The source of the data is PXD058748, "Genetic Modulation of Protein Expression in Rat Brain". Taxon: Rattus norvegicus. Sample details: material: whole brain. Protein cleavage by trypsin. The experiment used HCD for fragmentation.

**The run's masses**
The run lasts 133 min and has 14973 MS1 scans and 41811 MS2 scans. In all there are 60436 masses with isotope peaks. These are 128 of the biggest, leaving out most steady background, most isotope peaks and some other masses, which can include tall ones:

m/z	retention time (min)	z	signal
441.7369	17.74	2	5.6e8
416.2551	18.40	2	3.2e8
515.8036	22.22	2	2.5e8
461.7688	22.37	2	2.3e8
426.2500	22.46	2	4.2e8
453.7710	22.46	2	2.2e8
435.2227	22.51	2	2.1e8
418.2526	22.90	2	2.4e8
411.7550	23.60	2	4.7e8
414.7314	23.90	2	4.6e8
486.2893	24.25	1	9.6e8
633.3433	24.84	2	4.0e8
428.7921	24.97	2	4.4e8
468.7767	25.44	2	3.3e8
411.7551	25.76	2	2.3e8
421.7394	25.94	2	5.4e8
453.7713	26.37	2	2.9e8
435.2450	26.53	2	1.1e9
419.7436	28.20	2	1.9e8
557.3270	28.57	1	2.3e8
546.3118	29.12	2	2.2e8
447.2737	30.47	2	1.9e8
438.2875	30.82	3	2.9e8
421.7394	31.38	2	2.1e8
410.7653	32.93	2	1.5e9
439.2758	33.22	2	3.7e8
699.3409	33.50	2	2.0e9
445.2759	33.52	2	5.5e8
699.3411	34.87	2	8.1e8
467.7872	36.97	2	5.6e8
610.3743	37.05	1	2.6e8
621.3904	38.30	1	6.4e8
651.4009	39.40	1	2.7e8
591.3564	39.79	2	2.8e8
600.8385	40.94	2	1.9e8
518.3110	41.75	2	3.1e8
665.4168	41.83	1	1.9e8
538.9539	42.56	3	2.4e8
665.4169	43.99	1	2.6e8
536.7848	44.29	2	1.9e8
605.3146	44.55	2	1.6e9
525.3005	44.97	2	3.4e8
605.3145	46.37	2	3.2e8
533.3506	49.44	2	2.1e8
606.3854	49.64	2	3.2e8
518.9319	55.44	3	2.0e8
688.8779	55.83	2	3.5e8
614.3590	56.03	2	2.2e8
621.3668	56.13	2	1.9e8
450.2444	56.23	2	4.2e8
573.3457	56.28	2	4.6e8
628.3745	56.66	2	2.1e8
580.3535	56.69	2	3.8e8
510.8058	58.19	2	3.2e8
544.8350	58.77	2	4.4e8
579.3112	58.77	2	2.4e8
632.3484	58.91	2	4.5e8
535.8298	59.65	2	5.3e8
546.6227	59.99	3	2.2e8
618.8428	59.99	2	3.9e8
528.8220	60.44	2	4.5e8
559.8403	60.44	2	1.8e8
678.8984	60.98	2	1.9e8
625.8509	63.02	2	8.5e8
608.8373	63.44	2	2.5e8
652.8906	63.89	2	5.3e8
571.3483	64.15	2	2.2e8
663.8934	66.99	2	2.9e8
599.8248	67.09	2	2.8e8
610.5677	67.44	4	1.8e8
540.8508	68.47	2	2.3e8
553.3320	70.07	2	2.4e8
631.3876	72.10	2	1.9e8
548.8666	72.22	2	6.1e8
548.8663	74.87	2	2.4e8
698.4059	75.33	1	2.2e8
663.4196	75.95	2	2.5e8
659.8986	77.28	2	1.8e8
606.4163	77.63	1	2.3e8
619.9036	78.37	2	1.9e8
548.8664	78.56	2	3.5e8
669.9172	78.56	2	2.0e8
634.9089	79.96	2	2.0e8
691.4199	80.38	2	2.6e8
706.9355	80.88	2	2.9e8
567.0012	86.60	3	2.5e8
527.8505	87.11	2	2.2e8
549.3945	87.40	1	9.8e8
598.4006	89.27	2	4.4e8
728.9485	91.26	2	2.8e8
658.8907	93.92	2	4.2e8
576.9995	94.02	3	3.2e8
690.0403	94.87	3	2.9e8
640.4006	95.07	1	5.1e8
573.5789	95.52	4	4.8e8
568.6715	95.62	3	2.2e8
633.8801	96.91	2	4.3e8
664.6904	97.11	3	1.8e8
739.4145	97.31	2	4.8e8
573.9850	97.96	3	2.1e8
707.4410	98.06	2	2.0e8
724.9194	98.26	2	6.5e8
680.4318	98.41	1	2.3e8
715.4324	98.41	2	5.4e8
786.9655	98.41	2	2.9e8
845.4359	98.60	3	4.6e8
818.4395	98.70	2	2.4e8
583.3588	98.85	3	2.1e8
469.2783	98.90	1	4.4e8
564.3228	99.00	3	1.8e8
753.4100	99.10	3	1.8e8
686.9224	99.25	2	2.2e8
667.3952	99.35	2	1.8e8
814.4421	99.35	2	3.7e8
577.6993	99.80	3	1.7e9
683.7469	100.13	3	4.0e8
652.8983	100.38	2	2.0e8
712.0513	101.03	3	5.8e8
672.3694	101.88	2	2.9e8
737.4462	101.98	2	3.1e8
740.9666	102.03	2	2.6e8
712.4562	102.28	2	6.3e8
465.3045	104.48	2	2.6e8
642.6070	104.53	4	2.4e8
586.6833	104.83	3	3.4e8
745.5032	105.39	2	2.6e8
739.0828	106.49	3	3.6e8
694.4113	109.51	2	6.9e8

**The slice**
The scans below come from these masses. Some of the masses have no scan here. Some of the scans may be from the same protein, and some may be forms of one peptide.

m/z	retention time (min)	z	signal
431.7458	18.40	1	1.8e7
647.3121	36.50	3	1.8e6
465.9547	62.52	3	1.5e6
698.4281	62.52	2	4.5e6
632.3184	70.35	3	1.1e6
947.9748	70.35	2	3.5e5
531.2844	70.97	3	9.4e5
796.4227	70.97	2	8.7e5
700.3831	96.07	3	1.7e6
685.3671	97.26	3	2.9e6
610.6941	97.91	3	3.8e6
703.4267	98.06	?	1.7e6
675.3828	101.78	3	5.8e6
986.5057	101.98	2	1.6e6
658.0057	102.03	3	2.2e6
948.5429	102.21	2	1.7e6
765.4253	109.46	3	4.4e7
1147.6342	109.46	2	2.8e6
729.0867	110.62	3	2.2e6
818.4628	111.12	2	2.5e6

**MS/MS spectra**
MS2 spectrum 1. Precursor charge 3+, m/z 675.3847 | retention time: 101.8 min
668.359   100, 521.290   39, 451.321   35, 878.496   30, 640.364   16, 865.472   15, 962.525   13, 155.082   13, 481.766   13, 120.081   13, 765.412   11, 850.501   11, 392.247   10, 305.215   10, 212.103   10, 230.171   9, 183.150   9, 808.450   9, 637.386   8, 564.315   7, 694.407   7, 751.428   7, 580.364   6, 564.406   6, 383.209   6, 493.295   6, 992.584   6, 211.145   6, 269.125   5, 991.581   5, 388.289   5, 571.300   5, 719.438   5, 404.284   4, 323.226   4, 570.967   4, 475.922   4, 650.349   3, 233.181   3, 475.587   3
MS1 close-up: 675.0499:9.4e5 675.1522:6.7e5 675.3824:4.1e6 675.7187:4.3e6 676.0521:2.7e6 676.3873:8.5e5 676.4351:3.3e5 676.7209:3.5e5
Proposed sequence: [TMTpro]-SEFPILAPGGGGGEK[TMTpro]
Certainty: confident, 99%
Fragment ions:
668.359   100 "b3", 521.290   39 "b2", 451.321   35 "y1", 878.496   30 "b5", 640.364   16 "a3", 865.472   15 "y7", 962.525   13 "y8", 155.082   13 "internal PG", 481.766   13 "y8^2", 120.081   13 "F immonium", 765.412   11 "b4", 850.501   11 "a5", 392.247   10 "b1", 305.215   10 "intact tag", 212.103   10 "internal PGG", 230.171   9 "?", 183.150   9 "internal PI-28", 808.450   9 "y6", 637.386   8 "y3", 564.315   7 "?", 694.407   7 "y4", 751.428   7 "y5", 580.364   6 "y2", 564.406   6 "?", 383.209   6 "?", 493.295   6 "a2", 992.584   6 "b6+i", 211.145   6 "internal PI", 269.125   5 "internal PGGG", 991.581   5 "b6", 388.289   5 "?", 571.300   5 "?", 719.438   5 "?", 404.284   4 "?", 323.226   4 "?", 570.967   4 "?", 475.922   4 "?", 650.349   3 "b3-18", 233.181   3 "?", 475.587   3 "?"

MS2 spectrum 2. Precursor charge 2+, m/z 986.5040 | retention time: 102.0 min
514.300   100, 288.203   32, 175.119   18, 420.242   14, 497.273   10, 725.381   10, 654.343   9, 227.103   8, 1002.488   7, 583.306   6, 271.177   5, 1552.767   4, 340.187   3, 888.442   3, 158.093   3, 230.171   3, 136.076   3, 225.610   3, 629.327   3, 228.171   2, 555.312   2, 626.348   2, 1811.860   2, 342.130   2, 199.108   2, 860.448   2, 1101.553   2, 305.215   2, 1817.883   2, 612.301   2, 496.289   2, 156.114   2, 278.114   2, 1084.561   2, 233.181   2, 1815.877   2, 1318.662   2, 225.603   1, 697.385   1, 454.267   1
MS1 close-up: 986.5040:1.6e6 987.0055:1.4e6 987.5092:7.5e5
Proposed sequence: [TMTpro]-DYAAYNVLEDPELR
Certainty: confident, 99%
Fragment ions:
514.300   100 "y4", 288.203   32 "y2", 175.119   18 "y1", 420.242   14 "b1", 497.273   10 "y4-17", 725.381   10 "b4", 654.343   9 "b3", 227.103   8 "internal PE", 1002.488   7 "b6", 583.306   6 "b2", 271.177   5 "y2-17", 1552.767   4 "y13", 340.187   3 "internal PEL", 888.442   3 "b5", 158.093   3 "y1-17", 230.171   3 "?", 136.076   3 "Y immonium", 225.610   3 "?", 629.327   3 "y5", 228.171   2 "?", 555.312   2 "a2", 626.348   2 "a3", 1811.860   2 "?", 342.130   2 "internal EDP", 199.108   2 "internal PE-28", 860.448   2 "a5", 1101.553   2 "b7", 305.215   2 "intact tag", 1817.883   2 "?", 612.301   2 "y5-17", 496.289   2 "y4-18", 156.114   2 "?", 278.114   2 "internal YN", 1084.561   2 "y9", 233.181   2 "?", 1815.877   2 "?", 1318.662   2 "y11", 225.603   1 "?", 697.385   1 "a4", 454.267   1 "?"

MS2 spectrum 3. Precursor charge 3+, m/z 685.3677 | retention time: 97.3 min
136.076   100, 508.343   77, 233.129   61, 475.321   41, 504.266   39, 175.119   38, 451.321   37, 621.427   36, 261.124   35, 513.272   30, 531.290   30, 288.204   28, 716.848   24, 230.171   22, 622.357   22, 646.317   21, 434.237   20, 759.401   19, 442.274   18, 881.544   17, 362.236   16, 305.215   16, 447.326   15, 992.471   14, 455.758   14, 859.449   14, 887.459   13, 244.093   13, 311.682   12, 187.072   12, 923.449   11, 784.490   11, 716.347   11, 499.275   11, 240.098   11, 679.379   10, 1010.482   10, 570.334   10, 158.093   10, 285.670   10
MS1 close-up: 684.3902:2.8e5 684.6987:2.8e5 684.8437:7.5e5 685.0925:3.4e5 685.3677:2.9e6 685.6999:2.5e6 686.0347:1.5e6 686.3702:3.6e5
Proposed sequence: [TMTpro]-GIM[Oxidation]GEDSYPYIGK[TMTpro]
Certainty: confident, 99%
Fragment ions:
136.076   100 "Y immonium", 508.343   77 "y2", 233.129   61 "internal YP-28", 475.321   41 "b2", 504.266   39 "?", 175.119   38 "?", 451.321   37 "y1", 621.427   36 "y3", 261.124   35 "internal YP", 513.272   30 "?", 531.290   30 "?", 288.204   28 "?", 716.848   24 "?", 230.171   22 "?", 622.357   22 "b3", 646.317   21 "?", 434.237   20 "?", 759.401   19 "?", 442.274   18 "?", 881.544   17 "y5", 362.236   16 "b1", 305.215   16 "intact tag", 447.326   15 "a2", 992.471   14 "b7-18", 455.758   14 "?", 859.449   14 "b6-64", 887.459   13 "?", 244.093   13 "?", 311.682   12 "?", 187.072   12 "internal GE", 923.449   11 "b6", 784.490   11 "y4", 716.347   11 "?", 499.275   11 "?", 240.098   11 "?", 679.379   10 "b4", 1010.482   10 "b7", 570.334   10 "?", 158.093   10 "?", 285.670   10 "?"

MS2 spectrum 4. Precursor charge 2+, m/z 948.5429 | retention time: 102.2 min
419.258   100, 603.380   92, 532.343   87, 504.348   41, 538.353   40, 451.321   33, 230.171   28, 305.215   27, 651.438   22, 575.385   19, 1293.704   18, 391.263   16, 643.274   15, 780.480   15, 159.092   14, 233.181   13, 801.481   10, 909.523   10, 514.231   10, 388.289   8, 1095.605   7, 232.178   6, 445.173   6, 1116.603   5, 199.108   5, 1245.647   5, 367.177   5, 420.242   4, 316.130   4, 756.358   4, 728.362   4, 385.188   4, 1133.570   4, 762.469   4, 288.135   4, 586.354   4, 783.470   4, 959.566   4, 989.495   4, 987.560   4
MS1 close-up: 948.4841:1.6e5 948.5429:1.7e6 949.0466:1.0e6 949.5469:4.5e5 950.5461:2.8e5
Proposed sequence: [TMTpro]-NLAPTWEELSK[TMTpro]
Certainty: confident, 99%
Fragment ions:
419.258   100 "b1", 603.380   92 "b3", 532.343   87 "b2", 504.348   41 "a2", 538.353   40 "y2", 451.321   33 "y1", 230.171   28 "?", 305.215   27 "intact tag", 651.438   22 "y3", 575.385   19 "a3", 1293.704   18 "y8", 391.263   16 "a1", 643.274   15 "internal PTWEE", 780.480   15 "y4", 159.092   14 "W immonium", 233.181   13 "?", 801.481   10 "b5", 909.523   10 "y5", 514.231   10 "internal PTWE", 388.289   8 "?", 1095.605   7 "y6", 232.178   6 "?", 445.173   6 "internal WEE", 1116.603   5 "b7", 199.108   5 "internal PT", 1245.647   5 "b8", 367.177   5 "internal PTW-18", 420.242   4 "?", 316.130   4 "internal WE", 756.358   4 "internal PTWEEL", 728.362   4 "?", 385.188   4 "internal PTW", 1133.570   4 "?", 762.469   4 "y4-18", 288.135   4 "internal TW", 586.354   4 "b3-17", 783.470   4 "b5-18", 959.566   4 "a6", 989.495   4 "?", 987.560   4 "b6"

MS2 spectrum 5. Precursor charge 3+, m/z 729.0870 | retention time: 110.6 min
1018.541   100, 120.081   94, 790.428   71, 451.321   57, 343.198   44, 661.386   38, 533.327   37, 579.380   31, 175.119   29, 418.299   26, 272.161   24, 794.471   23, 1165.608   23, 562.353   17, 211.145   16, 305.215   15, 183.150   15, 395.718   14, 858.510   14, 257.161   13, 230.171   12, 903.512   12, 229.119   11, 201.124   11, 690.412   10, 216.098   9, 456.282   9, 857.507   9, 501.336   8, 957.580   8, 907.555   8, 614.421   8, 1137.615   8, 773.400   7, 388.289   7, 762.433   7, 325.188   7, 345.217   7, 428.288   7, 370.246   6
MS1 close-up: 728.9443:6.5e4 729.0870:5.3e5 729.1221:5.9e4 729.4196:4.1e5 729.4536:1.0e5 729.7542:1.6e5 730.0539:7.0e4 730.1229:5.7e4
Proposed sequence: [TMTpro]-LDQELDFILSQQK[TMTpro]
Certainty: confident, 99%
Fragment ions:
1018.541   100 "b6", 120.081   94 "F immonium", 790.428   71 "b4", 451.321   57 "y1", 343.198   44 "?", 661.386   38 "b3", 533.327   37 "b2", 579.380   31 "y2", 175.119   29 "?", 418.299   26 "b1", 272.161   24 "?", 794.471   23 "y4", 1165.608   23 "b7", 562.353   17 "y2-17", 211.145   16 "?", 305.215   15 "intact tag", 183.150   15 "?", 395.718   14 "?", 858.510   14 "?", 257.161   13 "?", 230.171   12 "?", 903.512   12 "b5", 229.119   11 "internal LD", 201.124   11 "internal LS", 690.412   10 "y3-17", 216.098   9 "internal SQ", 456.282   9 "?", 857.507   9 "?", 501.336   8 "?", 957.580   8 "?", 907.555   8 "y5", 614.421   8 "?", 1137.615   8 "a7", 773.400   7 "b4-17", 388.289   7 "?", 762.433   7 "a4", 325.188   7 "?", 345.217   7 "?", 428.288   7 "?", 370.246   6 "?"

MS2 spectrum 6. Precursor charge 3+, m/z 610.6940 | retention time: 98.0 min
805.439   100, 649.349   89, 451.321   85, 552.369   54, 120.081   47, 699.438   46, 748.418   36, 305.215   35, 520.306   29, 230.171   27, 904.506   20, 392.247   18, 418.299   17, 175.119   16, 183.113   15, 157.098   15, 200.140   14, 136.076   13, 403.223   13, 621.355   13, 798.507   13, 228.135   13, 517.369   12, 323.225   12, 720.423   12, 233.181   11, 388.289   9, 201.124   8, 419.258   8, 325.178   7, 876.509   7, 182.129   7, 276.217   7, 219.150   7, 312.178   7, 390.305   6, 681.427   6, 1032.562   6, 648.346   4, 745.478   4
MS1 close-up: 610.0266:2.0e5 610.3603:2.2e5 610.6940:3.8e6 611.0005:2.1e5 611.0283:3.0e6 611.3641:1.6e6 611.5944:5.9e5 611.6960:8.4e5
Proposed sequence: [TMTpro]-SQEVGVQVFTK[TMTpro]
Certainty: confident, 99%
Fragment ions:
805.439   100 "b5", 649.349   89 "b3", 451.321   85 "y1", 552.369   54 "y2", 120.081   47 "F immonium", 699.438   46 "y3", 748.418   36 "b4", 305.215   35 "intact tag", 520.306   29 "b2", 230.171   27 "?", 904.506   20 "b6", 392.247   18 "b1", 418.299   17 "?", 175.119   16 "?", 183.113   15 "?", 157.098   15 "internal VG", 200.140   14 "internal VQ-28", 136.076   13 "?", 403.223   13 "?", 621.355   13 "a3", 798.507   13 "y4", 228.135   13 "internal VQ", 517.369   12 "?", 323.225   12 "?", 720.423   12 "a4", 233.181   11 "?", 388.289   9 "?", 201.124   8 "?", 419.258   8 "?", 325.178   7 "?", 876.509   7 "a6", 182.129   7 "?", 276.217   7 "?", 219.150   7 "?", 312.178   7 "?", 390.305   6 "?", 681.427   6 "y3-18", 1032.562   6 "b7", 648.346   4 "?", 745.478   4 "?"

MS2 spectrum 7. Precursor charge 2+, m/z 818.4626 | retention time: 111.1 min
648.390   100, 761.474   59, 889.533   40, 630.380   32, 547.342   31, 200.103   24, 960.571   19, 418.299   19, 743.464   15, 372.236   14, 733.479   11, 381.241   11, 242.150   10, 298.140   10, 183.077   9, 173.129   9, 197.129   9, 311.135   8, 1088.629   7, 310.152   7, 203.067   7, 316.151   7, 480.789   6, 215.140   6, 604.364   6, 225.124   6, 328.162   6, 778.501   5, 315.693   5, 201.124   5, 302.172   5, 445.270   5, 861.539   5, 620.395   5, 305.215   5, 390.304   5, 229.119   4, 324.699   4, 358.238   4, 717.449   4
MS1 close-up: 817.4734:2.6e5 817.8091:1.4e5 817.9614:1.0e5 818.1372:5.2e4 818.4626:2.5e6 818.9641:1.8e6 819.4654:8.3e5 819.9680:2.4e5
Proposed sequence: [TMTpro]-LETIQAQLDSLT
Certainty: confident, 99%
Fragment ions:
648.390   100 "b3", 761.474   59 "b4", 889.533   40 "b5", 630.380   32 "b3-18", 547.342   31 "b2", 200.103   24 "internal QA", 960.571   19 "b6", 418.299   19 "b1", 743.464   15 "b4-18", 372.236   14 "?", 733.479   11 "a4", 381.241   11 "?", 242.150   10 "internal IQ", 298.140   10 "internal LDS-18", 183.077   9 "?", 173.129   9 "internal SL-28", 197.129   9 "?", 311.135   8 "?", 1088.629   7 "b7", 310.152   7 "?", 203.067   7 "internal DS", 316.151   7 "internal LDS", 480.789   6 "?", 215.140   6 "y2-18", 604.364   6 "?", 225.124   6 "?", 328.162   6 "internal QAQ", 778.501   5 "?", 315.693   5 "?", 201.124   5 "internal SL", 302.172   5 "y3-18", 445.270   5 "?", 861.539   5 "a5", 620.395   5 "a3", 305.215   5 "intact tag", 390.304   5 "a1", 229.119   4 "internal LD", 324.699   4 "?", 358.238   4 "?", 717.449   4 "?"

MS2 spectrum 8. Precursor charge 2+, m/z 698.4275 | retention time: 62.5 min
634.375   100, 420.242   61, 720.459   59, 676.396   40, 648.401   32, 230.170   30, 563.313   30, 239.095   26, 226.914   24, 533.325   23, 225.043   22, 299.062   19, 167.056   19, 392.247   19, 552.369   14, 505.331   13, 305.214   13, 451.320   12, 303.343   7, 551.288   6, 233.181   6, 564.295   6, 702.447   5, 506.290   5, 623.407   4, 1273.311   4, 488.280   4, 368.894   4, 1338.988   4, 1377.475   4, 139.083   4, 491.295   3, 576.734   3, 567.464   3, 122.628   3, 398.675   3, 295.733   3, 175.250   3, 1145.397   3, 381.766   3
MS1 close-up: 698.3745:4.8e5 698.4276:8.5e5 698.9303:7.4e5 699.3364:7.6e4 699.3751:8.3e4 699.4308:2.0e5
Proposed sequence: [TMTpro]-SNGLPATK[TMTpro]
Certainty: confident, 99%
Fragment ions:
634.375   100 "?", 420.242   61 "?", 720.459   59 "y4", 676.396   40 "b4", 648.401   32 "a4", 230.170   30 "?", 563.313   30 "b3", 239.095   26 "?", 226.914   24 "?", 533.325   23 "?", 225.043   22 "?", 299.062   19 "?", 167.056   19 "?", 392.247   19 "b1", 552.369   14 "y2", 505.331   13 "?", 305.214   13 "intact tag", 451.320   12 "y1", 303.343   7 "?", 551.288   6 "?", 233.181   6 "?", 564.295   6 "?", 702.447   5 "y4-18", 506.290   5 "b2", 623.407   4 "y3", 1273.311   4 "?", 488.280   4 "b2-18", 368.894   4 "?", 1338.988   4 "?", 1377.475   4 "?", 139.083   4 "?", 491.295   3 "?", 576.734   3 "?", 567.464   3 "?", 122.628   3 "?", 398.675   3 "?", 295.733   3 "?", 175.250   3 "?", 1145.397   3 "?", 381.766   3 "?"

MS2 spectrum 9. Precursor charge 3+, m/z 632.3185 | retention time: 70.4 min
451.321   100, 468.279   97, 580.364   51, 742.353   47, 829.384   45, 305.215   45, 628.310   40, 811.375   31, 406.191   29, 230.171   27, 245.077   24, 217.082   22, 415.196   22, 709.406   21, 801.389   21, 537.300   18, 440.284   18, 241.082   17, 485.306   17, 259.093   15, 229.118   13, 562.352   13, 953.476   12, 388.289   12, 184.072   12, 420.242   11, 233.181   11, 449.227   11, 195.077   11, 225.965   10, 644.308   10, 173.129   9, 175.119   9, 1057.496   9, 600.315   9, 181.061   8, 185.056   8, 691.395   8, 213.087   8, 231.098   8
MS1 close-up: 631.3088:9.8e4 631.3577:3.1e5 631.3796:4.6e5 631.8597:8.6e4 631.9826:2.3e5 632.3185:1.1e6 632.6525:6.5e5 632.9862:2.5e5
Proposed sequence: [TMTpro]-YC[Carbamidomethyl]NSLDEEEK[TMTpro]
Certainty: confident, 99%
Fragment ions:
451.321   100 "y1", 468.279   97 "b1", 580.364   51 "y2", 742.353   47 "b3", 829.384   45 "b4", 305.215   45 "intact tag", 628.310   40 "b2", 811.375   31 "b4-18", 406.191   29 "?", 230.171   27 "?", 245.077   24 "internal DE", 217.082   22 "internal DE-28", 415.196   22 "?", 709.406   21 "y3", 801.389   21 "a4", 537.300   18 "?", 440.284   18 "a1", 241.082   17 "internal EE-18", 485.306   17 "?", 259.093   15 "internal EE", 229.118   13 "internal LD", 562.352   13 "y2-18", 953.476   12 "y5", 388.289   12 "?", 184.072   12 "?", 420.242   11 "?", 233.181   11 "?", 449.227   11 "?", 195.077   11 "?", 225.965   10 "?", 644.308   10 "?", 173.129   9 "?", 175.119   9 "?", 1057.496   9 "b6", 600.315   9 "a2", 181.061   8 "?", 185.056   8 "?", 691.395   8 "y3-18", 213.087   8 "?", 231.098   8 "internal EE-28"

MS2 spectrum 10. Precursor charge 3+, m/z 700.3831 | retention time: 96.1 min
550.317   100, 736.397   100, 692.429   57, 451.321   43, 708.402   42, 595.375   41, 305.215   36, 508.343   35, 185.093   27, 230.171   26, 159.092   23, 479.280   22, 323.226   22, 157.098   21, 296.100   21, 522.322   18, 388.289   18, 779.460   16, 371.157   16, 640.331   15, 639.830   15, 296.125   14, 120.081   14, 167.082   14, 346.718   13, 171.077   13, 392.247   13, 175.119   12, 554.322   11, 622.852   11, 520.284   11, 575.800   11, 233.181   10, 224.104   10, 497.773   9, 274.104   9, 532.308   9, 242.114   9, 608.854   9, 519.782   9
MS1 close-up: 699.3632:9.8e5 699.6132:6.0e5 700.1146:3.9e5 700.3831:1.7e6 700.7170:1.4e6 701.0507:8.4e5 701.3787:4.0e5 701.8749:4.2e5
Proposed sequence: [TMTpro]-SSAWPSEGLTSPSGK[TMTpro]
Certainty: confident, 99%
Fragment ions:
550.317   100 "b3", 736.397   100 "b4", 692.429   57 "y4", 451.321   43 "y1", 708.402   42 "a4", 595.375   41 "y3", 305.215   36 "intact tag", 508.343   35 "y2", 185.093   27 "internal PS", 230.171   26 "?", 159.092   23 "W immonium", 479.280   22 "b2", 323.226   22 "?", 157.098   21 "internal PS-28", 296.100   21 "?", 522.322   18 "a3", 388.289   18 "?", 779.460   16 "y5", 371.157   16 "internal PSEG", 640.331   15 "?", 639.830   15 "?", 296.125   14 "?", 120.081   14 "?", 167.082   14 "internal PS-18", 346.718   13 "y4^2", 171.077   13 "?", 392.247   13 "b1", 175.119   12 "?", 554.322   11 "?", 622.852   11 "?", 520.284   11 "?", 575.800   11 "?", 233.181   10 "?", 224.104   10 "internal PSG-18", 497.773   9 "?", 274.104   9 "internal SEG", 532.308   9 "b3-18", 242.114   9 "internal PSG", 608.854   9 "?", 519.782   9 "?"

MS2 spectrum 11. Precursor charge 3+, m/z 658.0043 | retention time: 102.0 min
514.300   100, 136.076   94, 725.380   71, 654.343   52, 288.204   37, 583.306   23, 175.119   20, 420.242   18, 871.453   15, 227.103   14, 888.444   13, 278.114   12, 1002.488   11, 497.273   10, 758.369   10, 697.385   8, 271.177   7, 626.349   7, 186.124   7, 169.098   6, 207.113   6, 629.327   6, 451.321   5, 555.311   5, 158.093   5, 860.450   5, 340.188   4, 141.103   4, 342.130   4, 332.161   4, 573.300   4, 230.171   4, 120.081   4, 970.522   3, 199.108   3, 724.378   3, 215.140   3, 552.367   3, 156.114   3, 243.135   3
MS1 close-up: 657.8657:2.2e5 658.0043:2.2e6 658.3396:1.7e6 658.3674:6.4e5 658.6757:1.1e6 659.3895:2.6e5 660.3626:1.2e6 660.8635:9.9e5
Same neutral mass as scan 2, in a different charge state and at about the same time. The peaks in common include that scan's b3, b4, b5, b6, y1, y2, y4 and y5.
Proposed sequence: [TMTpro]-DYAAYNVLEDPELR
Certainty: confident, 99%
Fragment ions:
514.300   100 "y4", 136.076   94 "Y immonium", 725.380   71 "b4", 654.343   52 "b3", 288.204   37 "y2", 583.306   23 "b2", 175.119   20 "y1", 420.242   18 "b1", 871.453   15 "y7", 227.103   14 "internal PE", 888.444   13 "b5", 278.114   12 "internal YN", 1002.488   11 "b6", 497.273   10 "y4-17", 758.369   10 "y6", 697.385   8 "a4", 271.177   7 "y2-17", 626.349   7 "a3", 186.124   7 "?", 169.098   6 "?", 207.113   6 "?", 629.327   6 "y5", 451.321   5 "?", 555.311   5 "a2", 158.093   5 "y1-17", 860.450   5 "a5", 340.188   4 "internal PEL", 141.103   4 "?", 342.130   4 "internal EDP", 332.161   4 "?", 573.300   4 "?", 230.171   4 "?", 120.081   4 "?", 970.522   3 "y8", 199.108   3 "internal PE-28", 724.378   3 "?", 215.140   3 "internal LE-28", 552.367   3 "?", 156.114   3 "?", 243.135   3 "internal LE"

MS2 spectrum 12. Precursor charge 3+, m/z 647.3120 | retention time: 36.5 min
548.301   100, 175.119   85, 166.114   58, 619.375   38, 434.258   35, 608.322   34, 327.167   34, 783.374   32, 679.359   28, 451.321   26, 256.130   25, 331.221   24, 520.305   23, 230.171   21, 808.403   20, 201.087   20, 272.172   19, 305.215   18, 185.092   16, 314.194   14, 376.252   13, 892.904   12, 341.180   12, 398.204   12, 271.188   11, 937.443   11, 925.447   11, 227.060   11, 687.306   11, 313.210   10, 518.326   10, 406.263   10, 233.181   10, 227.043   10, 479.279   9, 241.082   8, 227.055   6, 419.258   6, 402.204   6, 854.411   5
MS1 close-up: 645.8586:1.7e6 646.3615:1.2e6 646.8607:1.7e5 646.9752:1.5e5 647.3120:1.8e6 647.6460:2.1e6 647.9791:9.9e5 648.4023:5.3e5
Proposed sequence: [TMTpro]-SSEAEEAEVEEDRR
Certainty: confident, 99%
Fragment ions:
548.301   100 "?", 175.119   85 "y1", 166.114   58 "y2^2", 619.375   38 "?", 434.258   35 "?", 608.322   34 "b3", 327.167   34 "?", 783.374   32 "?", 679.359   28 "b4", 451.321   26 "?", 256.130   25 "?", 331.221   24 "y2", 520.305   23 "?", 230.171   21 "?", 808.403   20 "b5", 201.087   20 "?", 272.172   19 "?", 305.215   18 "intact tag", 185.092   16 "?", 314.194   14 "y2-17", 376.252   13 "?", 892.904   12 "?", 341.180   12 "?", 398.204   12 "?", 271.188   11 "?", 937.443   11 "b6", 925.447   11 "?", 227.060   11 "?", 687.306   11 "y5-17", 313.210   10 "y2-18", 518.326   10 "?", 406.263   10 "?", 233.181   10 "?", 227.043   10 "?", 479.279   9 "b2", 241.082   8 "?", 227.055   6 "?", 419.258   6 "?", 402.204   6 "y6^2", 854.411   5 "?"

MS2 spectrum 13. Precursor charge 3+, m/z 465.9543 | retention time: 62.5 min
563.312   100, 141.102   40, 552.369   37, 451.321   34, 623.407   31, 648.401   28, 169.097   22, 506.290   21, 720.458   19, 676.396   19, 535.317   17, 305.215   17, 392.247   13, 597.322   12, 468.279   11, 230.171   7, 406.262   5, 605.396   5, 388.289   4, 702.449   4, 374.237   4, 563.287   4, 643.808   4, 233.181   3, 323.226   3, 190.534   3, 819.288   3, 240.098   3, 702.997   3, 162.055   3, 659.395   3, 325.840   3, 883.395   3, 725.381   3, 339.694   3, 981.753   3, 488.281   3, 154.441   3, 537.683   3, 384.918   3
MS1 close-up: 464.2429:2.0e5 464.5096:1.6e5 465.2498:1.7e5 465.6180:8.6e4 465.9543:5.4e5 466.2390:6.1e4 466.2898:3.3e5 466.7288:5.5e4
Same neutral mass as scan 8, at another charge and at about the same time. The peaks in common include that scan's b1, b2, b3, b4, y1, y2, y3 and y4.
Proposed sequence: [TMTpro]-SNGLPATK[TMTpro]
Certainty: confident, 99%
Fragment ions:
563.312   100 "b3", 141.102   40 "internal PA-28", 552.369   37 "y2", 451.321   34 "y1", 623.407   31 "y3", 648.401   28 "a4", 169.097   22 "internal PA", 506.290   21 "b2", 720.458   19 "y4", 676.396   19 "b4", 535.317   17 "a3", 305.215   17 "intact tag", 392.247   13 "b1", 597.322   12 "?", 468.279   11 "?", 230.171   7 "?", 406.262   5 "?", 605.396   5 "y3-18", 388.289   4 "?", 702.449   4 "y4-18", 374.237   4 "?", 563.287   4 "?", 643.808   4 "?", 233.181   3 "?", 323.226   3 "?", 190.534   3 "?", 819.288   3 "?", 240.098   3 "?", 702.997   3 "?", 162.055   3 "?", 659.395   3 "?", 325.840   3 "?", 883.395   3 "?", 725.381   3 "?", 339.694   3 "?", 981.753   3 "?", 488.281   3 "b2-18", 154.441   3 "?", 537.683   3 "?", 384.918   3 "?"

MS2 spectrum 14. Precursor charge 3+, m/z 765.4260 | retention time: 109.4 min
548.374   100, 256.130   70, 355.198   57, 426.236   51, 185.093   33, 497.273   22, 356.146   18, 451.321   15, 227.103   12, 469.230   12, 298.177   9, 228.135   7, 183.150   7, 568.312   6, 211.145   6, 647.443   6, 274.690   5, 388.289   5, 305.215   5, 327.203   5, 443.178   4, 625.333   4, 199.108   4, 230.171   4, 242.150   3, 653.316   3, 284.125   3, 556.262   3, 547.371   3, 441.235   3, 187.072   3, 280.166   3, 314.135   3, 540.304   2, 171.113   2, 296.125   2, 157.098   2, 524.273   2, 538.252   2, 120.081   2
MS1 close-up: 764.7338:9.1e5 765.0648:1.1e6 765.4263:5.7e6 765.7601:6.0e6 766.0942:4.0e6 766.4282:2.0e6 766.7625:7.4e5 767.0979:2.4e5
Proposed sequence: [Acetyl]-AAAVAAAGAGEPLSPEELVPK[TMTpro]
Certainty: confident, 99%
Fragment ions:
548.374   100 "y2", 256.130   70 "b3", 355.198   57 "b4", 426.236   51 "b5", 185.093   33 "b2", 497.273   22 "b6", 356.146   18 "internal PEE", 451.321   15 "y1", 227.103   12 "internal EP", 469.230   12 "internal PEEL", 298.177   9 "internal PLS", 228.135   7 "a3", 183.150   7 "internal PL-28", 568.312   6 "b7", 211.145   6 "internal PL", 647.443   6 "y3", 274.690   5 "y2^2", 388.289   5 "?", 305.215   5 "intact tag", 327.203   5 "a4", 443.178   4 "internal SPEE", 625.333   4 "b8", 199.108   4 "internal EP-28", 230.171   4 "?", 242.150   3 "internal AAV", 653.316   3 "internal PLSPEE", 284.125   3 "internal GEP", 556.262   3 "?", 547.371   3 "?", 441.235   3 "?", 187.072   3 "internal GE", 280.166   3 "internal PLS-18", 314.135   3 "internal SPE", 540.304   2 "?", 171.113   2 "internal AV", 296.125   2 "internal SPE-18", 157.098   2 "a2", 524.273   2 "internal PLSPE", 538.252   2 "?", 120.081   2 "?"

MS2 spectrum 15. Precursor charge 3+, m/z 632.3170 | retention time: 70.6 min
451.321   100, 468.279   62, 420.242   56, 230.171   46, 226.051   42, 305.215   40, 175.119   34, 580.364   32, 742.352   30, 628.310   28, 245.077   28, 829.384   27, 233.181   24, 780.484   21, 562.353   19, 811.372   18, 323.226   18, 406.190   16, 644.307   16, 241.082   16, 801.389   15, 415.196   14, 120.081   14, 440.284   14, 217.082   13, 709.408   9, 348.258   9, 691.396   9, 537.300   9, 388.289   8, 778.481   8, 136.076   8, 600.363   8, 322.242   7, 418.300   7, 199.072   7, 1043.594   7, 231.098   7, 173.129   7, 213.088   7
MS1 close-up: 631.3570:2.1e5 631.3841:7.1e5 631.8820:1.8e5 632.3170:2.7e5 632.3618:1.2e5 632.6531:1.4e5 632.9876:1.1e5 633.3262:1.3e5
Same precursor as scan 9 and at about the same time. The peaks in common include scan 9's b1, b2, b3, b4, y1, y2 and y3.
Proposed sequence: [TMTpro]-YC[Carbamidomethyl]NSLDEEEK[TMTpro]
Certainty: confident, 99%
Fragment ions:
451.321   100 "y1", 468.279   62 "b1", 420.242   56 "?", 230.171   46 "?", 226.051   42 "?", 305.215   40 "intact tag", 175.119   34 "?", 580.364   32 "y2", 742.352   30 "b3", 628.310   28 "b2", 245.077   28 "internal DE", 829.384   27 "b4", 233.181   24 "?", 780.484   21 "?", 562.353   19 "y2-18", 811.372   18 "b4-18", 323.226   18 "?", 406.190   16 "?", 644.307   16 "?", 241.082   16 "?", 801.389   15 "a4", 415.196   14 "?", 120.081   14 "?", 440.284   14 "a1", 217.082   13 "internal DE-28", 709.408   9 "y3", 348.258   9 "?", 691.396   9 "y3-18", 537.300   9 "?", 388.289   8 "?", 778.481   8 "?", 136.076   8 "Y immonium", 600.363   8 "?", 322.242   7 "?", 418.300   7 "?", 199.072   7 "?", 1043.594   7 "?", 231.098   7 "?", 173.129   7 "?", 213.088   7 "?"

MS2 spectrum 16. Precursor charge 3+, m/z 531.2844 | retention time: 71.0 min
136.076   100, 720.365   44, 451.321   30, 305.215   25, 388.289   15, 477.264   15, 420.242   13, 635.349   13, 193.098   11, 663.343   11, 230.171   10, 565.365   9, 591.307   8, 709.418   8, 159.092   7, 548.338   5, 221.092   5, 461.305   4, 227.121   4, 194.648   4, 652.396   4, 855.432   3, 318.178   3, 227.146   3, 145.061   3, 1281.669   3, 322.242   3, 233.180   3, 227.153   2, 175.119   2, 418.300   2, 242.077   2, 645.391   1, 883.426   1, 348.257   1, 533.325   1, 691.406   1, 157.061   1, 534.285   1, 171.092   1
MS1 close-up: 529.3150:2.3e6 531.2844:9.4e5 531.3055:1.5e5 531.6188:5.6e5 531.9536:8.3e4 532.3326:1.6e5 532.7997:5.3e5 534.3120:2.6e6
Proposed sequence: [TMTpro]-DGWGYGSNK[TMTpro]
Certainty: confident, 99%
Fragment ions:
136.076   100 "Y immonium", 720.365   44 "b4", 451.321   30 "y1", 305.215   25 "intact tag", 388.289   15 "?", 477.264   15 "b2", 420.242   13 "b1", 635.349   13 "a3", 193.098   11 "internal GY-28", 663.343   11 "b3", 230.171   10 "?", 565.365   9 "y2", 591.307   8 "?", 709.418   8 "y4", 159.092   7 "W immonium", 548.338   5 "y2-17", 221.092   5 "internal GY", 461.305   4 "?", 227.121   4 "?", 194.648   4 "?", 652.396   4 "y3", 855.432   3 "a5", 318.178   3 "?", 227.146   3 "?", 145.061   3 "internal GS", 1281.669   3 "?", 322.242   3 "?", 233.180   3 "?", 227.153   2 "?", 175.119   2 "?", 418.300   2 "?", 242.077   2 "?", 645.391   1 "?", 883.426   1 "b5", 348.257   1 "?", 533.325   1 "?", 691.406   1 "y4-18", 157.061   1 "?", 534.285   1 "?", 171.092   1 "?"

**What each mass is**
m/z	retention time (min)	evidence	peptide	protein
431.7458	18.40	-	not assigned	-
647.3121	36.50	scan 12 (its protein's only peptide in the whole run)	[TMTpro]-SSEAEEAEVEEDRR	Supt5h (rests on one peptide)
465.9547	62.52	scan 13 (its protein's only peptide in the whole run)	[TMTpro]-SNGLPATK[TMTpro]	Pclo (rests on one peptide)
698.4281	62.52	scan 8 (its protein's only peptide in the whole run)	[TMTpro]-SNGLPATK[TMTpro]	Pclo (rests on one peptide)
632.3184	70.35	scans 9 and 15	[TMTpro]-YC[Carbamidomethyl]NSLDEEEK[TMTpro]	Prickle2
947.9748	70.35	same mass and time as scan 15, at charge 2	[TMTpro]-YC[Carbamidomethyl]NSLDEEEK[TMTpro]	Prickle2
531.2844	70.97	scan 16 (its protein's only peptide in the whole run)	[TMTpro]-DGWGYGSNK[TMTpro]	Safb (rests on one peptide)
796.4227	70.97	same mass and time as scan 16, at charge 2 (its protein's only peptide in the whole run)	[TMTpro]-DGWGYGSNK[TMTpro]	Safb (rests on one peptide)
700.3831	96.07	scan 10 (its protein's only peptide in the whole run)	[TMTpro]-SSAWPSEGLTSPSGK[TMTpro]	Jcad (rests on one peptide)
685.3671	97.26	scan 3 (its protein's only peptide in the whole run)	[TMTpro]-GIM[Oxidation]GEDSYPYIGK[TMTpro]	Ctsh (rests on one peptide)
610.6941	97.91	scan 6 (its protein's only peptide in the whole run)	[TMTpro]-SQEVGVQVFTK[TMTpro]	Tgfbrap1 (rests on one peptide)
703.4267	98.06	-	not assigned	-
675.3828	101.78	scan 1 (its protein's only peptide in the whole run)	[TMTpro]-SEFPILAPGGGGGEK[TMTpro]	Akap1 (rests on one peptide)
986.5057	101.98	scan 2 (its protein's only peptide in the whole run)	[TMTpro]-DYAAYNVLEDPELR	Glrx5 (rests on one peptide)
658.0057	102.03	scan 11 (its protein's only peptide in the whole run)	[TMTpro]-DYAAYNVLEDPELR	Glrx5 (rests on one peptide)
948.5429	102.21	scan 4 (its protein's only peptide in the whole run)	[TMTpro]-NLAPTWEELSK[TMTpro]	Txndc5 (rests on one peptide)
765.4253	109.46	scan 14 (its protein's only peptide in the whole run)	[Acetyl]-AAAVAAAGAGEPLSPEELVPK[TMTpro]	Tomm22 (rests on one peptide)
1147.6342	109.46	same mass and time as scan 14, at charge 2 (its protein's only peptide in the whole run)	[Acetyl]-AAAVAAAGAGEPLSPEELVPK[TMTpro]	Tomm22 (rests on one peptide)
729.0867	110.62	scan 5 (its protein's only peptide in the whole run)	[TMTpro]-LDQELDFILSQQK[TMTpro]	Nup62 (rests on one peptide)
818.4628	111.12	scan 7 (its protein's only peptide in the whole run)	[TMTpro]-LETIQAQLDSLT	Commd10 (rests on one peptide)